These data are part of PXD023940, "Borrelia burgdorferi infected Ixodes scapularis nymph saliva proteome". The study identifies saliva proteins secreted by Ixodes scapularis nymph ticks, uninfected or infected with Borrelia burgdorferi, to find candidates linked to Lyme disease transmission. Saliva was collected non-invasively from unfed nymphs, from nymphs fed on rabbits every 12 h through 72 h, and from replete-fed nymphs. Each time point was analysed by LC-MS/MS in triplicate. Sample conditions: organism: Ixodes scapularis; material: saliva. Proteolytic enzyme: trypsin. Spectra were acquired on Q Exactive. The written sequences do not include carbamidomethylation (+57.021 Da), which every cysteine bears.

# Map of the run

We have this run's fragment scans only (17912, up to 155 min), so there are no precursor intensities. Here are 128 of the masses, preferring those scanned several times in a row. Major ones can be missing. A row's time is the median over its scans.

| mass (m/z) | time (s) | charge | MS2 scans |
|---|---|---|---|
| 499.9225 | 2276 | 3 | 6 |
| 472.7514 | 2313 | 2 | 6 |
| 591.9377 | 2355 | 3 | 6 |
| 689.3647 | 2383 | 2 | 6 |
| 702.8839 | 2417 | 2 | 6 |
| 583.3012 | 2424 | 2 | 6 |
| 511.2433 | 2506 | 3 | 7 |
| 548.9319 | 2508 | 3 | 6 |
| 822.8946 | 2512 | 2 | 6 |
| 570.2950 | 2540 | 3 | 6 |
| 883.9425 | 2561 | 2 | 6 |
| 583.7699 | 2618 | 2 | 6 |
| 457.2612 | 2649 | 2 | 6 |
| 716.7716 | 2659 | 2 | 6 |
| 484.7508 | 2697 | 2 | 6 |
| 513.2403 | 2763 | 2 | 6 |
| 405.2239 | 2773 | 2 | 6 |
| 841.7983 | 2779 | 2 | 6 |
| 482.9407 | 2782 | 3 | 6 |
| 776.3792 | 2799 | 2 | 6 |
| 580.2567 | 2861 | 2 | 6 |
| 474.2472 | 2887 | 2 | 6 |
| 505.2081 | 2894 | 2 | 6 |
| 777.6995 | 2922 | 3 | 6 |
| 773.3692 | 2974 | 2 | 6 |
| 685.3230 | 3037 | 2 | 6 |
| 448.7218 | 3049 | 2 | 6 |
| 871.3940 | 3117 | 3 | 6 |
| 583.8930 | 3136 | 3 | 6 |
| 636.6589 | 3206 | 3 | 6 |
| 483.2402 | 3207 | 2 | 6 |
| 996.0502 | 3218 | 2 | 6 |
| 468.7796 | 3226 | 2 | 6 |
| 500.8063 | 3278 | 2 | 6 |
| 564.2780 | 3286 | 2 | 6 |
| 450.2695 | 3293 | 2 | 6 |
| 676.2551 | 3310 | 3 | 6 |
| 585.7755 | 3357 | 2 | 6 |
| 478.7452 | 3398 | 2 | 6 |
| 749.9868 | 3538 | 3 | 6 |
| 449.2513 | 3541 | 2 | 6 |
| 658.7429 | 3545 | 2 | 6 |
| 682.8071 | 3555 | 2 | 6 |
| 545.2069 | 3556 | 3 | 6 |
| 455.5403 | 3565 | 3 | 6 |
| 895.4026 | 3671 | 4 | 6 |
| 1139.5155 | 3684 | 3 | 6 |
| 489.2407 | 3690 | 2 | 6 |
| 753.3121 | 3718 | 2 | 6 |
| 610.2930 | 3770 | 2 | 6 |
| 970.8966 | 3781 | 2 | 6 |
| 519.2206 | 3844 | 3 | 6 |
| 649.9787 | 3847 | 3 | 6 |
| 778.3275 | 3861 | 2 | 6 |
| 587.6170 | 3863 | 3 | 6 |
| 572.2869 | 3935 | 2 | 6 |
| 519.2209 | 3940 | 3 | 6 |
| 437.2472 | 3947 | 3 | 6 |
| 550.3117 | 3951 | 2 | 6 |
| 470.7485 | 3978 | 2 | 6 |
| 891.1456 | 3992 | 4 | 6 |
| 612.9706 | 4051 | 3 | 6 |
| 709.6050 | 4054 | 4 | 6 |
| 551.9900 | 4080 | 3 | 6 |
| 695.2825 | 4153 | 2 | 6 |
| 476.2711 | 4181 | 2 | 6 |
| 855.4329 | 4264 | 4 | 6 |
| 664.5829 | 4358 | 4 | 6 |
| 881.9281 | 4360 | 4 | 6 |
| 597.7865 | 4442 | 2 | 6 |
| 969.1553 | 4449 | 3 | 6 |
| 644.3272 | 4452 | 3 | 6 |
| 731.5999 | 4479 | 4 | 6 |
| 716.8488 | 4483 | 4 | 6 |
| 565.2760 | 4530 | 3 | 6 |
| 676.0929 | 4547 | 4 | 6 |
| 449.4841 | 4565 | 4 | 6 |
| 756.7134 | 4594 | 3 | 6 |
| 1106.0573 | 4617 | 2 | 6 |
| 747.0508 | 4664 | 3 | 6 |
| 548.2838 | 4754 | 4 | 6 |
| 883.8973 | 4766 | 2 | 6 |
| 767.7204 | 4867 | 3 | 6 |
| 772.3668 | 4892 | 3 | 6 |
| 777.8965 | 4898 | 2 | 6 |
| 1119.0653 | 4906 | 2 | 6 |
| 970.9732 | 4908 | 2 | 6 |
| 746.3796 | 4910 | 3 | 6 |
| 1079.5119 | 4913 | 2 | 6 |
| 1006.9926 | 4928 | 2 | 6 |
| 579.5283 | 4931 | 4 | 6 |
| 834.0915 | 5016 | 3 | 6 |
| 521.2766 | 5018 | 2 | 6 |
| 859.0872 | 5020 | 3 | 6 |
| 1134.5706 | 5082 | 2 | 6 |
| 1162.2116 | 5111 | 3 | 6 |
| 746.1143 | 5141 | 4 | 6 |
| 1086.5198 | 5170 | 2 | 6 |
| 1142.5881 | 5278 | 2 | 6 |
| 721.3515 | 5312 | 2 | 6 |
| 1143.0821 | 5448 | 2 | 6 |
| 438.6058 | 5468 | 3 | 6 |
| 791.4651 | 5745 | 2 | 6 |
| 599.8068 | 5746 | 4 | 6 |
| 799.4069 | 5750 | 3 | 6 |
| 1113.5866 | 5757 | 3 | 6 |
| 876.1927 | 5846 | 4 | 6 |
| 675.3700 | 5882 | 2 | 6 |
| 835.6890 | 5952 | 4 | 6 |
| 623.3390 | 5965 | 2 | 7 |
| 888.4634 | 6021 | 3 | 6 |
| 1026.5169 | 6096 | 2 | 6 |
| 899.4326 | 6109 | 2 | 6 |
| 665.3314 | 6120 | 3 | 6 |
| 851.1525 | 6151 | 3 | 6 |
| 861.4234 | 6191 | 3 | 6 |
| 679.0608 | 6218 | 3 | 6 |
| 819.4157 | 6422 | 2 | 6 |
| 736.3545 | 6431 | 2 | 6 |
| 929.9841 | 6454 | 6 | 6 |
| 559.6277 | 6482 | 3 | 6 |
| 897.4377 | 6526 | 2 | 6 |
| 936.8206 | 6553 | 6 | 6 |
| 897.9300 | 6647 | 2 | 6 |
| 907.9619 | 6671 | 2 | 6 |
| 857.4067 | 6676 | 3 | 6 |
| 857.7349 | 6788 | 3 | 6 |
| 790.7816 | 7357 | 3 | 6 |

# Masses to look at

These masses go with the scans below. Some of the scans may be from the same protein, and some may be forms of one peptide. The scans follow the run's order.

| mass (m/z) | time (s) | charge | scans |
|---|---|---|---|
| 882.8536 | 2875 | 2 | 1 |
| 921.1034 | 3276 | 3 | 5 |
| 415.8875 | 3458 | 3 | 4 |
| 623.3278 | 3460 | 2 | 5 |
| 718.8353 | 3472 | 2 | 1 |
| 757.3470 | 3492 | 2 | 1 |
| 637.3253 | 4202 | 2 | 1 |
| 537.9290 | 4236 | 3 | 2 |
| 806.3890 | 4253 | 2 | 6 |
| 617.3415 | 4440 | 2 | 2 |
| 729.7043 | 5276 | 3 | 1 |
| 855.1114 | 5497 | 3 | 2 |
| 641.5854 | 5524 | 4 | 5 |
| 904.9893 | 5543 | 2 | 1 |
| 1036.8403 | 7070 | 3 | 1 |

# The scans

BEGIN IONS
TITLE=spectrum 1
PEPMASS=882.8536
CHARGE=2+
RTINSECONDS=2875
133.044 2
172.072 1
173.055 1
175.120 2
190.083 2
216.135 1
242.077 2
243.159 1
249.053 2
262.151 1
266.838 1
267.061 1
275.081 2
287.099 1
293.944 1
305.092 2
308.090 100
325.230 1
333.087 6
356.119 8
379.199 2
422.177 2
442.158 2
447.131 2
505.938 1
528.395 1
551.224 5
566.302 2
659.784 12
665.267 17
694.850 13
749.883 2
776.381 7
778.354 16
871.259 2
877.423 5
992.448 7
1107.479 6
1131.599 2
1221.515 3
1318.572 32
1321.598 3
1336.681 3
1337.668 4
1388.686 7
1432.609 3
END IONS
Likeliest peptide: DGCNPNDDVINECSR
Match probability: 99%
Protein: Putative conserved secreted protein (A0A4D5RIV7)
What each peak is: 175.12 y1+, 262.15 y2+, 422.18 y3+, 551.22 y4+, 665.27 y5+, 778.35 y6+, 877.42 y7+, 992.45 y8+, 1107.48 y9+, 1221.52 y10+, 1318.57 y11+, 659.78 y11++, 1432.61 y12+, 173.06 b2+, 333.09 b3+, 447.13 b4+, 871.26 b8-NH3+, 305.09 a3+, 275.08 int CN, 442.16 int PNDD, 133.04 imm(C(cam))

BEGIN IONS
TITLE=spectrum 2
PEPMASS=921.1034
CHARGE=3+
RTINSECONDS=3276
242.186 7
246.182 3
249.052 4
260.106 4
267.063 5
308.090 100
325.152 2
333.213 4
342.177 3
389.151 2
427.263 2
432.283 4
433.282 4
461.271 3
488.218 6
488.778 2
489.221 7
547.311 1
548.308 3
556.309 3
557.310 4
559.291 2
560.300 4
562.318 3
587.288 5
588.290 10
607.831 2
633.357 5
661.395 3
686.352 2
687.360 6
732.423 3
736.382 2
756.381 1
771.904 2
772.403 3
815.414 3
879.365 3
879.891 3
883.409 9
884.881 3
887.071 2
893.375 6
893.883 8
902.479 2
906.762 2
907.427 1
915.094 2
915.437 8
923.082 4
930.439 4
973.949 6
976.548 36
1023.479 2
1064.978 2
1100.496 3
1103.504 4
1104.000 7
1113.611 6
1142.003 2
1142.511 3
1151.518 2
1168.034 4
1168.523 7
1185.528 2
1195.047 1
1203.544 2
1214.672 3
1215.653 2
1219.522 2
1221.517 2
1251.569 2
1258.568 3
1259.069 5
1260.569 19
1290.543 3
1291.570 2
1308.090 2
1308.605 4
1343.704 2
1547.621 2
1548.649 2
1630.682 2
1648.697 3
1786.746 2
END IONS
Likeliest peptide: IKGQECVDCEAQETHPFVATSQVK
Match probability: 75%
What each peak is: 246.18 y2+, 461.27 y4+, 562.32 y5+, 633.36 y6+, 732.42 y7+, 976.55 y9+, 488.78 y9++, 1113.61 y10+, 557.31 y10++, 1214.67 y11+, 607.83 y11++, 1343.70 y12+, 736.38 y13++, 771.90 y14++, 973.95 y17++, 1023.48 y18++, 1103.50 y19++, 1168.03 y20++, 1260.57 y22++, 883.41 y23+++, 242.19 b2+, 427.26 b4+, 556.31 b5+, 815.41 b7+, 930.44 b8+, 1219.52 b10+, 1290.54 b11+, 1547.62 b13+, 1648.70 b14+, 893.38 b15++, 1064.98 b18++, 1100.50 b19++, 1258.57 b22++, 1308.09 b23++, 548.31 y10-H2O++, 907.43 y16-H2O++, 1251.57 y22-H2O++, 1630.68 b14-H2O+, 884.88 b15-NH3++, 1142.00 b20-H2O++, 1142.51 b20-NH3++, 1185.53 b21-H2O++, 915.09 precursor-H2O+++, 915.44 precursor-NH3+++, 260.11 int CV, 389.15 int ECV, 772.40 y14++ isotope, 893.88 b15++ isotope, 1104.00 y19++ isotope, 1259.07 b22++ isotope

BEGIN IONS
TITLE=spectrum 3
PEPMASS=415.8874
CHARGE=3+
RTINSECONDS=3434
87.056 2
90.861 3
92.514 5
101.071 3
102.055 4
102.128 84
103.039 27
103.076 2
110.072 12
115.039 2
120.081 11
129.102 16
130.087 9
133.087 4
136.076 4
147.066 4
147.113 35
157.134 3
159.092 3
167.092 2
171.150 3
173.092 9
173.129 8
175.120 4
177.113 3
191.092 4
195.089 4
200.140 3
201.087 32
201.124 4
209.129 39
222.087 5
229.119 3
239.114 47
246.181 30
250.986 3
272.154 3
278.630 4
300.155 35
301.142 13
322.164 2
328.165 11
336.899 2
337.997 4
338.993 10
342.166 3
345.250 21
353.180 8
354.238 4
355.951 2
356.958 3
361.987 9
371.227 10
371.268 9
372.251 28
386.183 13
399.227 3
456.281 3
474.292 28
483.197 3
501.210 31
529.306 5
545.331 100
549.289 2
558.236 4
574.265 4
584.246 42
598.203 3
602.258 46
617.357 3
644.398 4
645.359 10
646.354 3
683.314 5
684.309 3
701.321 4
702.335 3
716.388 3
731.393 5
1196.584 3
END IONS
Likeliest peptide: THFDTVAEVVK
Match probability: 99%
Protein: Salivary cystatin-L (Q8MVB6)
What each peak is: 147.11 y1+, 246.18 y2+, 345.25 y3+, 173.13 y3++, 474.29 y4+, 545.33 y5+, 644.40 y6+, 239.11 b2+, 386.18 b3+, 501.21 b4+, 602.26 b5+, 701.32 b6+, 129.10 y1-H2O+, 130.09 y1-NH3+, 456.28 y4-H2O+, 483.20 b4-H2O+, 584.25 b5-H2O+, 683.31 b6-H2O+, 574.27 a5+, 173.09 int AE-CO, 201.09 int AE, 201.12 int TV, 229.12 int EV, 300.16 int VAE, 399.23 int VAEV, 102.06 imm(E), 110.07 imm(H), 120.08 imm(F)

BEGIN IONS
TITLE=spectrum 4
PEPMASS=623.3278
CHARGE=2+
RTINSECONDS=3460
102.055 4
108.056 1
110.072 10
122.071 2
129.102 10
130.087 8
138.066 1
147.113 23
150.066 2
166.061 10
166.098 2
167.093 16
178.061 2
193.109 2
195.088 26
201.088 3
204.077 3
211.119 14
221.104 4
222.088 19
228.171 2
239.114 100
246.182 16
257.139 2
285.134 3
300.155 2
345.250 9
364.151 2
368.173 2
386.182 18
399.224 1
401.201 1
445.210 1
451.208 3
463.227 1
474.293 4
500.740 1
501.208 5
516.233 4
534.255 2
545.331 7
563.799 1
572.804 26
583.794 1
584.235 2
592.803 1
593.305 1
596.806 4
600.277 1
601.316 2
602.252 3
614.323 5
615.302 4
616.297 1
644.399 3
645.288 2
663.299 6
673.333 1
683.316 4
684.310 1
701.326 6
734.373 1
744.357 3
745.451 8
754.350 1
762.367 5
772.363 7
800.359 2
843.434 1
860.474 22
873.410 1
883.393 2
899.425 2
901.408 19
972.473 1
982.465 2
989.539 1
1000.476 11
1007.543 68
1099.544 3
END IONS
Same neutral mass as scan 3, in a different charge state and at about the same time. Shared peaks include that scan's b5+, b6+, y1+, y2+, y3+, y4+, y5+ and y6+.
Likeliest peptide: THFDTVAEVVK
Match probability: 99%
Protein: Salivary cystatin-L (Q8MVB6)
What each peak is: 147.11 y1+, 246.18 y2+, 345.25 y3+, 474.29 y4+, 545.33 y5+, 644.40 y6+, 745.45 y7+, 860.47 y8+, 1007.54 y9+, 572.80 y10++, 239.11 b2+, 386.18 b3+, 501.21 b4+, 602.25 b5+, 701.33 b6+, 772.36 b7+, 901.41 b8+, 451.21 b8++, 1000.48 b9+, 500.74 b9++, 1099.54 b10+, 129.10 y1-H2O+, 130.09 y1-NH3+, 228.17 y2-H2O+, 989.54 y9-H2O+, 563.80 y10-H2O++, 221.10 b2-H2O+, 368.17 b3-H2O+, 683.32 b6-H2O+, 754.35 b7-H2O+, 883.39 b8-H2O+, 982.47 b9-H2O+, 211.12 a2+, 673.33 a6+, 873.41 a8+, 614.32 precursor-H2O++, 201.09 int AE, 257.14 int HF-CO, 285.13 int HF, 300.16 int VAE, 364.15 int FDT, 399.22 int VAEV, 401.20 int TVAE, 102.06 imm(E), 110.07 imm(H)

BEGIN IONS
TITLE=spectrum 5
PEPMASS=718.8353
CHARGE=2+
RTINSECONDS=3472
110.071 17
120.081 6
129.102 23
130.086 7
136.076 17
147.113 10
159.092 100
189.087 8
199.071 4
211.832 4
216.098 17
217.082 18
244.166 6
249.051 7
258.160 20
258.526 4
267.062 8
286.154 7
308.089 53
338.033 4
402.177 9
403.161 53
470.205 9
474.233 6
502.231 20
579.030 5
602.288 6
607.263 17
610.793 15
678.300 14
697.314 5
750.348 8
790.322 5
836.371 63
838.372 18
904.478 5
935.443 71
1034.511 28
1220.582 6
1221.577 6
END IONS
Likeliest peptide: unknown

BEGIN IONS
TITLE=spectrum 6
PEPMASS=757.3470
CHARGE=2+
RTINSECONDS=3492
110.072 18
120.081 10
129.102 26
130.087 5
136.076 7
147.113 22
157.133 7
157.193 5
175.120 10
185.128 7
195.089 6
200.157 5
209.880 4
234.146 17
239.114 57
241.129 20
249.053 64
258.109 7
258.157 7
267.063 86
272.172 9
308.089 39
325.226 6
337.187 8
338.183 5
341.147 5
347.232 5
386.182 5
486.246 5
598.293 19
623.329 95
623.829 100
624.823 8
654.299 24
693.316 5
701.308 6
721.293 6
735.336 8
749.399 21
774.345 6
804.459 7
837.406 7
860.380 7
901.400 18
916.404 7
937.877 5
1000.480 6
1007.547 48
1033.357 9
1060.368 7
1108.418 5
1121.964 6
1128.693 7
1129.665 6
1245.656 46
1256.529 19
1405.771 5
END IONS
Likeliest peptide: TRPQDFDATFCR
Match probability: 60%
Protein: Putative conserved secreted protein (A0A4D5RIV7), if the peptide is right
What each peak is: 175.12 y1+, 654.30 y5+, 916.40 y7+, 1256.53 y10+, 258.16 b2+, 598.29 b5+, 860.38 b7+, 241.13 b2-NH3+, 338.18 b3-NH3+, 120.08 imm(F)

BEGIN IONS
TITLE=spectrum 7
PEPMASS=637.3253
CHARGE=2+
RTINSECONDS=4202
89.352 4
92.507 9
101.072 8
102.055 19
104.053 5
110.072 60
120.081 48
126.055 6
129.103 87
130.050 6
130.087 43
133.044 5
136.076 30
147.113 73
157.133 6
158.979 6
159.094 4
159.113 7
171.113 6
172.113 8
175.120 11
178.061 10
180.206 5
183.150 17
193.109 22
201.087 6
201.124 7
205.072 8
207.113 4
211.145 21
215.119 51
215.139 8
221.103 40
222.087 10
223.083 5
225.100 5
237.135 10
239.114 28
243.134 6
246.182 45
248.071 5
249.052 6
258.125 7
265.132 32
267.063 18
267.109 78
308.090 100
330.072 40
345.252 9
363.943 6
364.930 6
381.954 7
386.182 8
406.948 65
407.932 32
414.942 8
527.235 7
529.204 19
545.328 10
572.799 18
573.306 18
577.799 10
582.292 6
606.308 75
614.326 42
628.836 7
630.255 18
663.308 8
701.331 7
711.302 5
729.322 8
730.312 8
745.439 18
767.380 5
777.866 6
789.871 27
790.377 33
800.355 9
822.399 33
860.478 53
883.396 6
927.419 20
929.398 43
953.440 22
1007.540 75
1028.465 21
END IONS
Compared with scan 4, this peptide measures about 27.99 Da heavier. Shared peaks include that scan's y1+, y2+, y3+, y5+, y7+, y8+, y9+ and y10++. Moved by the same mass: that scan's b2+ to 267.11, b4+ to 529.20, b5+ to 630.26, b6+ to 729.32, b7+ to 800.36.
Likeliest peptide: [Formyl]-THFDTVAEVVK
Match probability: 80%
Alternative assignments: T[Formyl]HFDTVAEVVK 5%
The site of the modification is ambiguous.
Protein: Salivary cystatin-L (Q8MVB6)
What each peak is for the first candidate: 147.11 y1+, 246.18 y2+, 345.25 y3+, 545.33 y5+, 745.44 y7+, 860.48 y8+, 1007.54 y9+, 572.80 y10++, 130.05 b1+, 267.11 b2+, 529.20 b4+, 630.26 b5+, 729.32 b6+, 800.36 b7+, 929.40 b8+, 1028.47 b9+, 129.10 y1-H2O+, 130.09 y1-NH3+, 711.30 b6-H2O+, 102.06 a1+, 239.11 a2+, 386.18 a3+, 110.07 imm(H), 120.08 imm(F), 573.31 y10++ isotope

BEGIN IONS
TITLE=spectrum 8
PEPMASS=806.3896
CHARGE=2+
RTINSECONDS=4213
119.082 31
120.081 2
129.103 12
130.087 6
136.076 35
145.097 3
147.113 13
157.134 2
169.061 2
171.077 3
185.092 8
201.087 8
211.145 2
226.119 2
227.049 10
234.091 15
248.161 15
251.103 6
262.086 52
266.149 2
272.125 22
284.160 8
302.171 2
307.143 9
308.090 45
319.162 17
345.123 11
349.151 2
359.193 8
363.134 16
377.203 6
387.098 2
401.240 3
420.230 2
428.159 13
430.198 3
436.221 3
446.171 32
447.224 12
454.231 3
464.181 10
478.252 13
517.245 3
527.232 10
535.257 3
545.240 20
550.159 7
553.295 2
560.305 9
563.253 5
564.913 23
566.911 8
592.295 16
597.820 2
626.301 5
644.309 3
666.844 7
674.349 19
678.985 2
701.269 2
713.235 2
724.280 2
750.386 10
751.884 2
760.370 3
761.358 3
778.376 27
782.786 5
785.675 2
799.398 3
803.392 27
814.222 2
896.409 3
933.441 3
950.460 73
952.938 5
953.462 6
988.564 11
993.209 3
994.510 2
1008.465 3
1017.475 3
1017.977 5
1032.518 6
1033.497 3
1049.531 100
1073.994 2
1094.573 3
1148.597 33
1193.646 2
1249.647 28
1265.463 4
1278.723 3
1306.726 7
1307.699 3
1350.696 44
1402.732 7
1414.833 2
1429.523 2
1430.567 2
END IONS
Likeliest peptide: TCTTVVFENLQGDK
Match probability: 99%
Protein: Salivary cystatin-L (Q8MVB6)
What each peak is: 147.11 y1+, 319.16 y3+, 447.22 y4+, 560.31 y5+, 674.35 y6+, 803.39 y7+, 950.46 y8+, 1049.53 y9+, 1148.60 y10+, 1249.65 y11+, 1350.70 y12+, 262.09 b2+, 363.13 b3+, 464.18 b4+, 563.25 b5+, 129.10 y1-H2O+, 130.09 y1-NH3+, 430.20 y4-NH3+, 933.44 y8-NH3+, 666.84 y12-H2O++, 345.12 b3-H2O+, 446.17 b4-H2O+, 545.24 b5-H2O+, 644.31 b6-H2O+, 234.09 a2+, 535.26 a5+, 284.16 int TTV-H2O, 302.17 int TTV, 401.24 int TTVV, 120.08 imm(F)

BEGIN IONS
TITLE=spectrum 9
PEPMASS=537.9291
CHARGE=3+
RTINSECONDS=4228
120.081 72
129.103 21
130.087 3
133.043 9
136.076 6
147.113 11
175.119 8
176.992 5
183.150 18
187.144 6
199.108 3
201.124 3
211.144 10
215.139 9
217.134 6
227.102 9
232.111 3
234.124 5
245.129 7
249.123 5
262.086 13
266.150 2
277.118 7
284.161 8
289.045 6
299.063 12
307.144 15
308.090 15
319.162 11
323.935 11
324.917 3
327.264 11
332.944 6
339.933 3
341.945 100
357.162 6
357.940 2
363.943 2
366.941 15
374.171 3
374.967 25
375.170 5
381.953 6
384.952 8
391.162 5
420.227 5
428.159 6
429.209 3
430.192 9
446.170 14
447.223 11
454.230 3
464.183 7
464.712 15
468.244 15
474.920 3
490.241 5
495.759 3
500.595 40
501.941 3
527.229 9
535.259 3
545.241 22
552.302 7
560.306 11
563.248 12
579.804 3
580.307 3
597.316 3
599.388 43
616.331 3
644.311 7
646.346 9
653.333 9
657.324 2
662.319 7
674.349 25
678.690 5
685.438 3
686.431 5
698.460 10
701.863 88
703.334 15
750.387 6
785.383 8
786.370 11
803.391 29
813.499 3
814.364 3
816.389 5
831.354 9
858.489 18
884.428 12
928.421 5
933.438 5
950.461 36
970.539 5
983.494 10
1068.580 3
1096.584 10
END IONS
The same neutral mass as scan 8, at another charge and at about the same time. Recurring here: scan 8's b5+, y1+, y3+, y4+, y5+, y6+, y7+ and y8+.
Likeliest peptide: TCTTVVFENLQGDK
Match probability: 99%
Protein: Salivary cystatin-L (Q8MVB6)
What each peak is: 147.11 y1+, 319.16 y3+, 447.22 y4+, 560.31 y5+, 674.35 y6+, 803.39 y7+, 950.46 y8+, 262.09 b2+, 464.18 b4+, 563.25 b5+, 662.32 b6+, 129.10 y1-H2O+, 130.09 y1-NH3+, 429.21 y4-H2O+, 430.19 y4-NH3+, 657.32 y6-NH3+, 785.38 y7-H2O+, 786.37 y7-NH3+, 933.44 y8-NH3+, 446.17 b4-H2O+, 545.24 b5-H2O+, 644.31 b6-H2O+, 535.26 a5+, 391.16 int FEN, 120.08 imm(F), 133.04 imm(C(cam))

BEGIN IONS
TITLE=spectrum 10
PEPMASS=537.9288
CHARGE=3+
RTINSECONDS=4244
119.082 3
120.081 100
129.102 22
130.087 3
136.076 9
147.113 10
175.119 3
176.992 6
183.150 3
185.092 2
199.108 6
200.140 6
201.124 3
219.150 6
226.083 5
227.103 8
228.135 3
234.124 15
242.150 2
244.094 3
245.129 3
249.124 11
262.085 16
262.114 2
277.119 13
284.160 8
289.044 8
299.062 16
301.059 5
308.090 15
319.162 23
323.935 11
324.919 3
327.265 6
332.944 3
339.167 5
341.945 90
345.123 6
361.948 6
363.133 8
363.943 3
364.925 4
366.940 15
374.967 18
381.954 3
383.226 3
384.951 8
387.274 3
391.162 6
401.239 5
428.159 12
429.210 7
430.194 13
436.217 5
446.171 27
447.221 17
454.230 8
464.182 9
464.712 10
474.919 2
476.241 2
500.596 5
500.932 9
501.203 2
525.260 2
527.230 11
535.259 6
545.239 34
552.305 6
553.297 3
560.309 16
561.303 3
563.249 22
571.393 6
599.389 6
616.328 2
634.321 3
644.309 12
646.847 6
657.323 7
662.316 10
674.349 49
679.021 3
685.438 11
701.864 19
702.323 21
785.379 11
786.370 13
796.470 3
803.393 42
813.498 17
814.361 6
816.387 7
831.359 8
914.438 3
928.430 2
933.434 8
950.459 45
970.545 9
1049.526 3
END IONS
The same neutral mass as scan 8, in a different charge state. The peaks in common include that scan's y1+, y3+, y4+, y5+, y6+, y7+, y8+ and y9+.
Likeliest peptide: TCTTVVFENLQGDK
Match probability: 99%
Protein: Salivary cystatin-L (Q8MVB6)
What each peak is: 147.11 y1+, 319.16 y3+, 447.22 y4+, 560.31 y5+, 674.35 y6+, 803.39 y7+, 950.46 y8+, 1049.53 y9+, 525.26 y9++, 262.09 b2+, 363.13 b3+, 464.18 b4+, 563.25 b5+, 662.32 b6+, 129.10 y1-H2O+, 130.09 y1-NH3+, 429.21 y4-H2O+, 430.19 y4-NH3+, 657.32 y6-NH3+, 785.38 y7-H2O+, 786.37 y7-NH3+, 933.43 y8-NH3+, 616.33 y11-H2O++, 345.12 b3-H2O+, 446.17 b4-H2O+, 545.24 b5-H2O+, 644.31 b6-H2O+, 535.26 a5+, 634.32 a6+, 200.14 int NL-CO, 201.12 int TV, 226.08 int EN-H2O, 228.14 int NL, 242.15 int LQ, 244.09 int EN, 249.12 int FE-CO, 277.12 int FE, 391.16 int FEN, 401.24 int TTVV, 120.08 imm(F)

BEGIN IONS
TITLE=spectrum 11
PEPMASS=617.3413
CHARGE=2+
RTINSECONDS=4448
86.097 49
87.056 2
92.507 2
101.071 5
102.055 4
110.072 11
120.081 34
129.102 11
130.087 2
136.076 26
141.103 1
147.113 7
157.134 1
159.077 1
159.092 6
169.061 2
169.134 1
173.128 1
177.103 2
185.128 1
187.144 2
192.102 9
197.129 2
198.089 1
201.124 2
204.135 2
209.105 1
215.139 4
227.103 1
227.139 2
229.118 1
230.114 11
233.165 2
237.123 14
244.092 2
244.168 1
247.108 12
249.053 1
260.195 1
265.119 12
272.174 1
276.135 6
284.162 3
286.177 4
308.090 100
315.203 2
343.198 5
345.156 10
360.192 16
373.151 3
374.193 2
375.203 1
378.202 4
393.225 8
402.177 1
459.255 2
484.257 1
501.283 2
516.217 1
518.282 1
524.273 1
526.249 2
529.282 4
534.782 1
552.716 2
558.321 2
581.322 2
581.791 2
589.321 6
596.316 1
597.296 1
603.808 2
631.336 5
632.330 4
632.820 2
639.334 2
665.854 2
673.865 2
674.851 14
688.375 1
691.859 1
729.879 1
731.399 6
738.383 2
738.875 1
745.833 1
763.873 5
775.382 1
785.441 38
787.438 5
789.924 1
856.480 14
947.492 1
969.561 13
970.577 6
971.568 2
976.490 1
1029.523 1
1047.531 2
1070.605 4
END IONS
Likeliest peptide: YTLAPVAEELK
Match probability: 99%
Protein: Phosphoglycerate kinase (IscW_ISCW015616, B7P585)
What each peak is: 147.11 y1+, 260.20 y2+, 518.28 y4+, 589.32 y5+, 785.44 y7+, 393.23 y7++, 856.48 y8+, 969.56 y9+, 1070.61 y10+, 265.12 b2+, 378.20 b3+, 129.10 y1-H2O+, 130.09 y1-NH3+, 247.11 b2-H2O+, 360.19 b3-H2O+, 237.12 a2+, 286.18 int TLA, 526.25 int PVAEE, 639.33 int PVAEEL, 86.10 imm(L/I), 102.06 imm(E), 136.08 imm(Y)

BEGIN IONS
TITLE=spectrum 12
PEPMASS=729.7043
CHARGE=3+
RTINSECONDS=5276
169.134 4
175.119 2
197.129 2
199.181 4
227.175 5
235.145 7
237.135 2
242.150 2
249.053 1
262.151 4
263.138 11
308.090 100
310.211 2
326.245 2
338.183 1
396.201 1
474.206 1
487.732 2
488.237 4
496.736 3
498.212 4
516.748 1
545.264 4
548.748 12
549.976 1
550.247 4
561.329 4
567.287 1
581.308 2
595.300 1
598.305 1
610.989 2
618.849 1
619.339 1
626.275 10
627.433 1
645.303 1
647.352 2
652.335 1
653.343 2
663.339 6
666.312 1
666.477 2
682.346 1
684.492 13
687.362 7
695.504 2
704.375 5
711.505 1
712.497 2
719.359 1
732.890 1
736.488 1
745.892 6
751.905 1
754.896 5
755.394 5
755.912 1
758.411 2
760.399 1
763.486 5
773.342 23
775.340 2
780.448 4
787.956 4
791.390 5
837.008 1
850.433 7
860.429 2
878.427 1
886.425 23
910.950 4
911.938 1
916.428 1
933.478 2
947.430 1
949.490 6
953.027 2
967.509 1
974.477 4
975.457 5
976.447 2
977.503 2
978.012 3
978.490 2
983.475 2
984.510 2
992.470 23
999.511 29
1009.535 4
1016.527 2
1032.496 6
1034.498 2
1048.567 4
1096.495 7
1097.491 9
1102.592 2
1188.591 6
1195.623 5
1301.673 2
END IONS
Likeliest peptide: KYEELQSNPVLLFQCYR
Match probability: 99%
Protein: Putative conserved secreted protein (A0A4D5RPV6)
What each peak is: 175.12 y1+, 338.18 y2+, 498.21 y3+, 626.28 y4+, 773.34 y5+, 886.43 y6+, 999.51 y7+, 1195.62 y9+, 550.25 b4+, 663.34 b5+, 791.39 b6+, 396.20 b6++, 878.43 b7+, 992.47 b8+, 496.74 b8++, 545.26 b9++, 1188.59 b10+, 1301.67 b11+, 487.73 b8-H2O++, 850.43 a7+, 310.21 int PVL, 326.25 int VLL

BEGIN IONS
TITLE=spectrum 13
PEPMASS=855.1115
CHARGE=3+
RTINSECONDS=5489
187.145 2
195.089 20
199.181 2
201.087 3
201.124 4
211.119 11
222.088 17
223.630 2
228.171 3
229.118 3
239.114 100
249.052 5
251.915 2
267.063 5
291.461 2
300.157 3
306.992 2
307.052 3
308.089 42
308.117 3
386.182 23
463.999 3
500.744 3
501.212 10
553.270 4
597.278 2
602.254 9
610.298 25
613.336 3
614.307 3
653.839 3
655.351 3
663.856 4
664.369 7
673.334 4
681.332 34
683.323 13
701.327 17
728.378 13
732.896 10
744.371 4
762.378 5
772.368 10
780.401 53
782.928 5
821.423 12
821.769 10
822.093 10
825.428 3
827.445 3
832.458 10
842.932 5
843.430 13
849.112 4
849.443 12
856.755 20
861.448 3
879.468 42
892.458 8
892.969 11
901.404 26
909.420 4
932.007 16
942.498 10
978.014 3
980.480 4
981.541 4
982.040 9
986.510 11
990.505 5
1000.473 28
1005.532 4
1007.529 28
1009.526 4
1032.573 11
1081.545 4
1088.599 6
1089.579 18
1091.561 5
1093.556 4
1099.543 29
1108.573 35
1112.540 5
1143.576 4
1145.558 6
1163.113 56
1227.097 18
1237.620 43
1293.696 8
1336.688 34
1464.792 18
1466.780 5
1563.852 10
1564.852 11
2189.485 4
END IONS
Relative to scan 4, this peptide measures about 1317.67 Da heavier. Shared peaks include scan 4's b4+, b5+, b6+, b7+, b8+, b9+, b9++ and b10+. Shifted by that mass: that scan's y1+ to 1464.79 (y13+ here), y2+ to 1563.85 (y14+ here).
Likeliest peptide: THFDTVAEVVKVETQVVAGTNYR
Match probability: 99%
Protein: Salivary cystatin-L (Q8MVB6)
What each peak is: 553.27 y4+, 610.30 y5+, 681.33 y6+, 780.40 y7+, 879.47 y8+, 1007.53 y9+, 1108.57 y10+, 1237.62 y11+, 1336.69 y12+, 1464.79 y13+, 732.90 y13++, 1563.85 y14+, 932.01 y17++, 981.54 y18++, 1089.58 y20++, 1163.11 y21++, 821.42 y22+++, 239.11 b2+, 386.18 b3+, 501.21 b4+, 602.25 b5+, 701.33 b6+, 772.37 b7+, 901.40 b8+, 1000.47 b9+, 500.74 b9++, 1099.54 b10+, 663.86 b12++, 728.38 b13++, 842.93 b15++, 892.46 b16++, 861.45 y8-H2O+, 990.51 y9-NH3+, 1091.56 y10-NH3+, 683.32 b6-H2O+, 1081.55 b10-H2O+, 655.35 b12-NH3++, 211.12 a2+, 673.33 a6+, 744.37 a7+, 849.11 precursor-H2O+++, 849.44 precursor-NH3+++, 201.09 int AE, 201.12 int TV, 228.17 int VK, 229.12 int EV, 300.16 int VAE, 1564.85 y14+ isotope

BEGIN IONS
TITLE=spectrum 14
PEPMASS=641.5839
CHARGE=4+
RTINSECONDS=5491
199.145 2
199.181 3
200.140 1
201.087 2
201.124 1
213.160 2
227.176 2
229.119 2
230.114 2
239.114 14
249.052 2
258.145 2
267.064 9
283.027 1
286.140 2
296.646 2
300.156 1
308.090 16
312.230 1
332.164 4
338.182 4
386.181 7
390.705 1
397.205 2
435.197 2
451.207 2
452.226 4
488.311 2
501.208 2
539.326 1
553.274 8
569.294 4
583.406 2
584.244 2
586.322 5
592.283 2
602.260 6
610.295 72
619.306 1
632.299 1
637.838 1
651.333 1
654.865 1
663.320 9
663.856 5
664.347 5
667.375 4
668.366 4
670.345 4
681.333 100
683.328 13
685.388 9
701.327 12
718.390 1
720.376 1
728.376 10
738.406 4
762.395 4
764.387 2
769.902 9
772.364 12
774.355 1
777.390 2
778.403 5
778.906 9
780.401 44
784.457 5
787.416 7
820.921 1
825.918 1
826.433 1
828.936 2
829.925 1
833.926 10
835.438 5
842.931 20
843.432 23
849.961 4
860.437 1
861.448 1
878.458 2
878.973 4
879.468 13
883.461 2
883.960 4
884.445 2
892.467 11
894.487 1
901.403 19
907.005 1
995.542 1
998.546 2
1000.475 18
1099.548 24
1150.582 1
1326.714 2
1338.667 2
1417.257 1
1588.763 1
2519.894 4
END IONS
Same neutral mass as scan 13, in a different charge state and at about the same time. Shared peaks include scan 13's b13++, b15++, b16++, y4+, y5+, y6+, y7+ and y8+.
Likeliest peptide: THFDTVAEVVKVETQVVAGTNYR
Match probability: 99%
Protein: Salivary cystatin-L (Q8MVB6)
What each peak is: 338.18 y2+, 452.23 y3+, 553.27 y4+, 610.30 y5+, 681.33 y6+, 780.40 y7+, 390.71 y7++, 879.47 y8+, 239.11 b2+, 386.18 b3+, 501.21 b4+, 602.26 b5+, 701.33 b6+, 772.36 b7+, 901.40 b8+, 451.21 b8++, 1000.48 b9+, 1099.55 b10+, 1326.71 b12+, 663.86 b12++, 728.38 b13++, 778.91 b14++, 842.93 b15++, 892.47 b16++, 435.20 y3-NH3+, 592.28 y5-H2O+, 296.65 y5-H2O++, 663.32 y6-H2O+, 332.16 y6-H2O++, 762.40 y7-H2O+, 584.24 b5-H2O+, 769.90 b14-H2O++, 833.93 b15-H2O++, 883.46 b16-H2O++, 883.96 b16-NH3++, 199.15 int VV, 201.09 int AE, 201.12 int TV, 229.12 int EV, 230.11 int TQ, 300.16 int VAE, 843.43 b15++ isotope

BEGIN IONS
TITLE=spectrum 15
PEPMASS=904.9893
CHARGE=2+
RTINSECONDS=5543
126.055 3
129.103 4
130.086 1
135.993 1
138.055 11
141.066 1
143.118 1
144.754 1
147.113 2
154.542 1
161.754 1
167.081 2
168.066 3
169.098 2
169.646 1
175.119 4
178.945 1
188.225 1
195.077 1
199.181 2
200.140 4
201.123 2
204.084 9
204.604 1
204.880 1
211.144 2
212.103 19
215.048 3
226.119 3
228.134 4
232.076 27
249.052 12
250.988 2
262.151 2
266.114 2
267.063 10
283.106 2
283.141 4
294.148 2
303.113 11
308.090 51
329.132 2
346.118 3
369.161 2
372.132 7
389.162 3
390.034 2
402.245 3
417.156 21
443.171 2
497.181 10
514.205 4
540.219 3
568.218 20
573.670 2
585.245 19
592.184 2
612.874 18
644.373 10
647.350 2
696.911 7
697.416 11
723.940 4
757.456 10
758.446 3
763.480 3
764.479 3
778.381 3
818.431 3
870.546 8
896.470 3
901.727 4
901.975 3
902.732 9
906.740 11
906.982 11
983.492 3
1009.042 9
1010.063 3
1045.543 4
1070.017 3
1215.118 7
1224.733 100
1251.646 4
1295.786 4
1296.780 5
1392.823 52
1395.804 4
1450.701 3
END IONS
Likeliest peptide: ACANPAPGTVILLENLR
Match probability: 99%
Protein: Phosphoglycerate kinase (IscW_ISCW015616, B7P585)
What each peak is: 175.12 y1+, 402.25 y3+, 644.37 y5+, 757.46 y6+, 870.55 y7+, 1224.73 y11+, 612.87 y11++, 1295.79 y12+, 1392.82 y13+, 696.91 y13++, 232.08 b2+, 303.11 b3+, 417.16 b4+, 514.21 b5+, 585.25 b6+, 497.18 b5-NH3+, 568.22 b6-NH3+, 389.16 a4+, 896.47 precursor-NH3++, 169.10 int PA, 200.14 int NL-CO, 201.12 int TV, 212.10 int NP, 226.12 int APG, 228.13 int NL, 283.14 int ANP, 346.12 int CAN, 443.17 int CANP, 697.42 y13++ isotope, 1296.78 y12+ isotope

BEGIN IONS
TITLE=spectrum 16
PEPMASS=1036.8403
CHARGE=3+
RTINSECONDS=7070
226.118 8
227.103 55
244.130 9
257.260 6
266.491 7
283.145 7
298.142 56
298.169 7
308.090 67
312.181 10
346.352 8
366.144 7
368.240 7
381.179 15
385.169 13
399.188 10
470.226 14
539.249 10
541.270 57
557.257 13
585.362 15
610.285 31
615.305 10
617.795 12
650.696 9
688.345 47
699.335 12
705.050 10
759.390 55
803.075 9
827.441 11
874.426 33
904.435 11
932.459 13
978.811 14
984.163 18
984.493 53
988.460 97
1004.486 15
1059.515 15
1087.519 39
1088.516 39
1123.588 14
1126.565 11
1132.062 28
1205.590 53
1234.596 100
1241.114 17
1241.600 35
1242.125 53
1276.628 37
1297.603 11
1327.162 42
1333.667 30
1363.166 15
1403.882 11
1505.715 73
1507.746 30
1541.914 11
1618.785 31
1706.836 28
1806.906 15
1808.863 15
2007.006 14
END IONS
Likeliest peptide: ASPEATAAFQQSLTSLGDVFVNDAFGTAHR
Match probability: 99%
Protein: Phosphoglycerate kinase (IscW_ISCW015616, B7P585)
What each peak is: 312.18 y2+, 688.35 y6+, 759.39 y7+, 874.43 y8+, 988.46 y9+, 1087.52 y10+, 1234.60 y11+, 617.80 y11++, 1333.67 y12+, 1505.72 y14+, 1618.79 y15+, 1806.91 y17+, 2007.01 y19+, 1132.06 y21++, 1205.59 y22++, 1241.11 y23++, 1276.63 y24++, 1327.16 y25++, 385.17 b4+, 557.26 b6+, 699.34 b8+, 1059.52 y20-NH3++, 539.25 b6-H2O+, 610.29 b7-H2O+, 226.12 int ATA-H2O, 227.10 int PE, 244.13 int ATA, 298.14 int PEA, 399.19 int PEAT, 470.23 int PEATA, 1088.52 y10+ isotope

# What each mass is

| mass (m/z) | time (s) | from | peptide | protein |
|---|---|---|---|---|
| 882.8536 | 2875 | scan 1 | DGCNPNDDVINECSR | Putative conserved secreted protein (A0A4D5RIV7) |
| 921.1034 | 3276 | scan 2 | IKGQECVDCEAQETHPFVATSQVK (uncertain) | - |
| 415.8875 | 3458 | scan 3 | THFDTVAEVVK | Salivary cystatin-L (Q8MVB6) |
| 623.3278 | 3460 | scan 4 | THFDTVAEVVK | Salivary cystatin-L (Q8MVB6) |
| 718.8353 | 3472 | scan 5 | unknown | - |
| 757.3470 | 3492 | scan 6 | TRPQDFDATFCR (uncertain) | Putative conserved secreted protein (A0A4D5RIV7), if the peptide is right |
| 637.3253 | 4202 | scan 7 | [Formyl]-THFDTVAEVVK (site uncertain) | Salivary cystatin-L (Q8MVB6) |
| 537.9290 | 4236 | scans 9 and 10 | TCTTVVFENLQGDK | Salivary cystatin-L (Q8MVB6) |
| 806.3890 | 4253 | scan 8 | TCTTVVFENLQGDK | Salivary cystatin-L (Q8MVB6) |
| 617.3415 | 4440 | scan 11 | YTLAPVAEELK | Phosphoglycerate kinase (B7P585) |
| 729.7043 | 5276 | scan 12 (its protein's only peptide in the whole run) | KYEELQSNPVLLFQCYR | Putative conserved secreted protein (A0A4D5RPV6) (rests on one peptide) |
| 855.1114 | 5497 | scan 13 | THFDTVAEVVKVETQVVAGTNYR | Salivary cystatin-L (Q8MVB6) |
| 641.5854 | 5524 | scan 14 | THFDTVAEVVKVETQVVAGTNYR | Salivary cystatin-L (Q8MVB6) |
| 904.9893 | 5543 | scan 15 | ACANPAPGTVILLENLR | Phosphoglycerate kinase (B7P585) |
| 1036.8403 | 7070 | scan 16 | ASPEATAAFQQSLTSLGDVFVNDAFGTAHR | Phosphoglycerate kinase (B7P585) |

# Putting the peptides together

- Scans 3, 4, 7, 8, 9, 10, 13 and 14: 3 peptides of Salivary cystatin-L (Q8MVB6). These scans cover residues 57-79 and 110-123 of its 133 residues.
- Scans 11, 15 and 16: 3 peptides of Phosphoglycerate kinase (IscW_ISCW015616, B7P585). These scans cover residues 74-84, 105-121 and 140-169 of its 415 residues.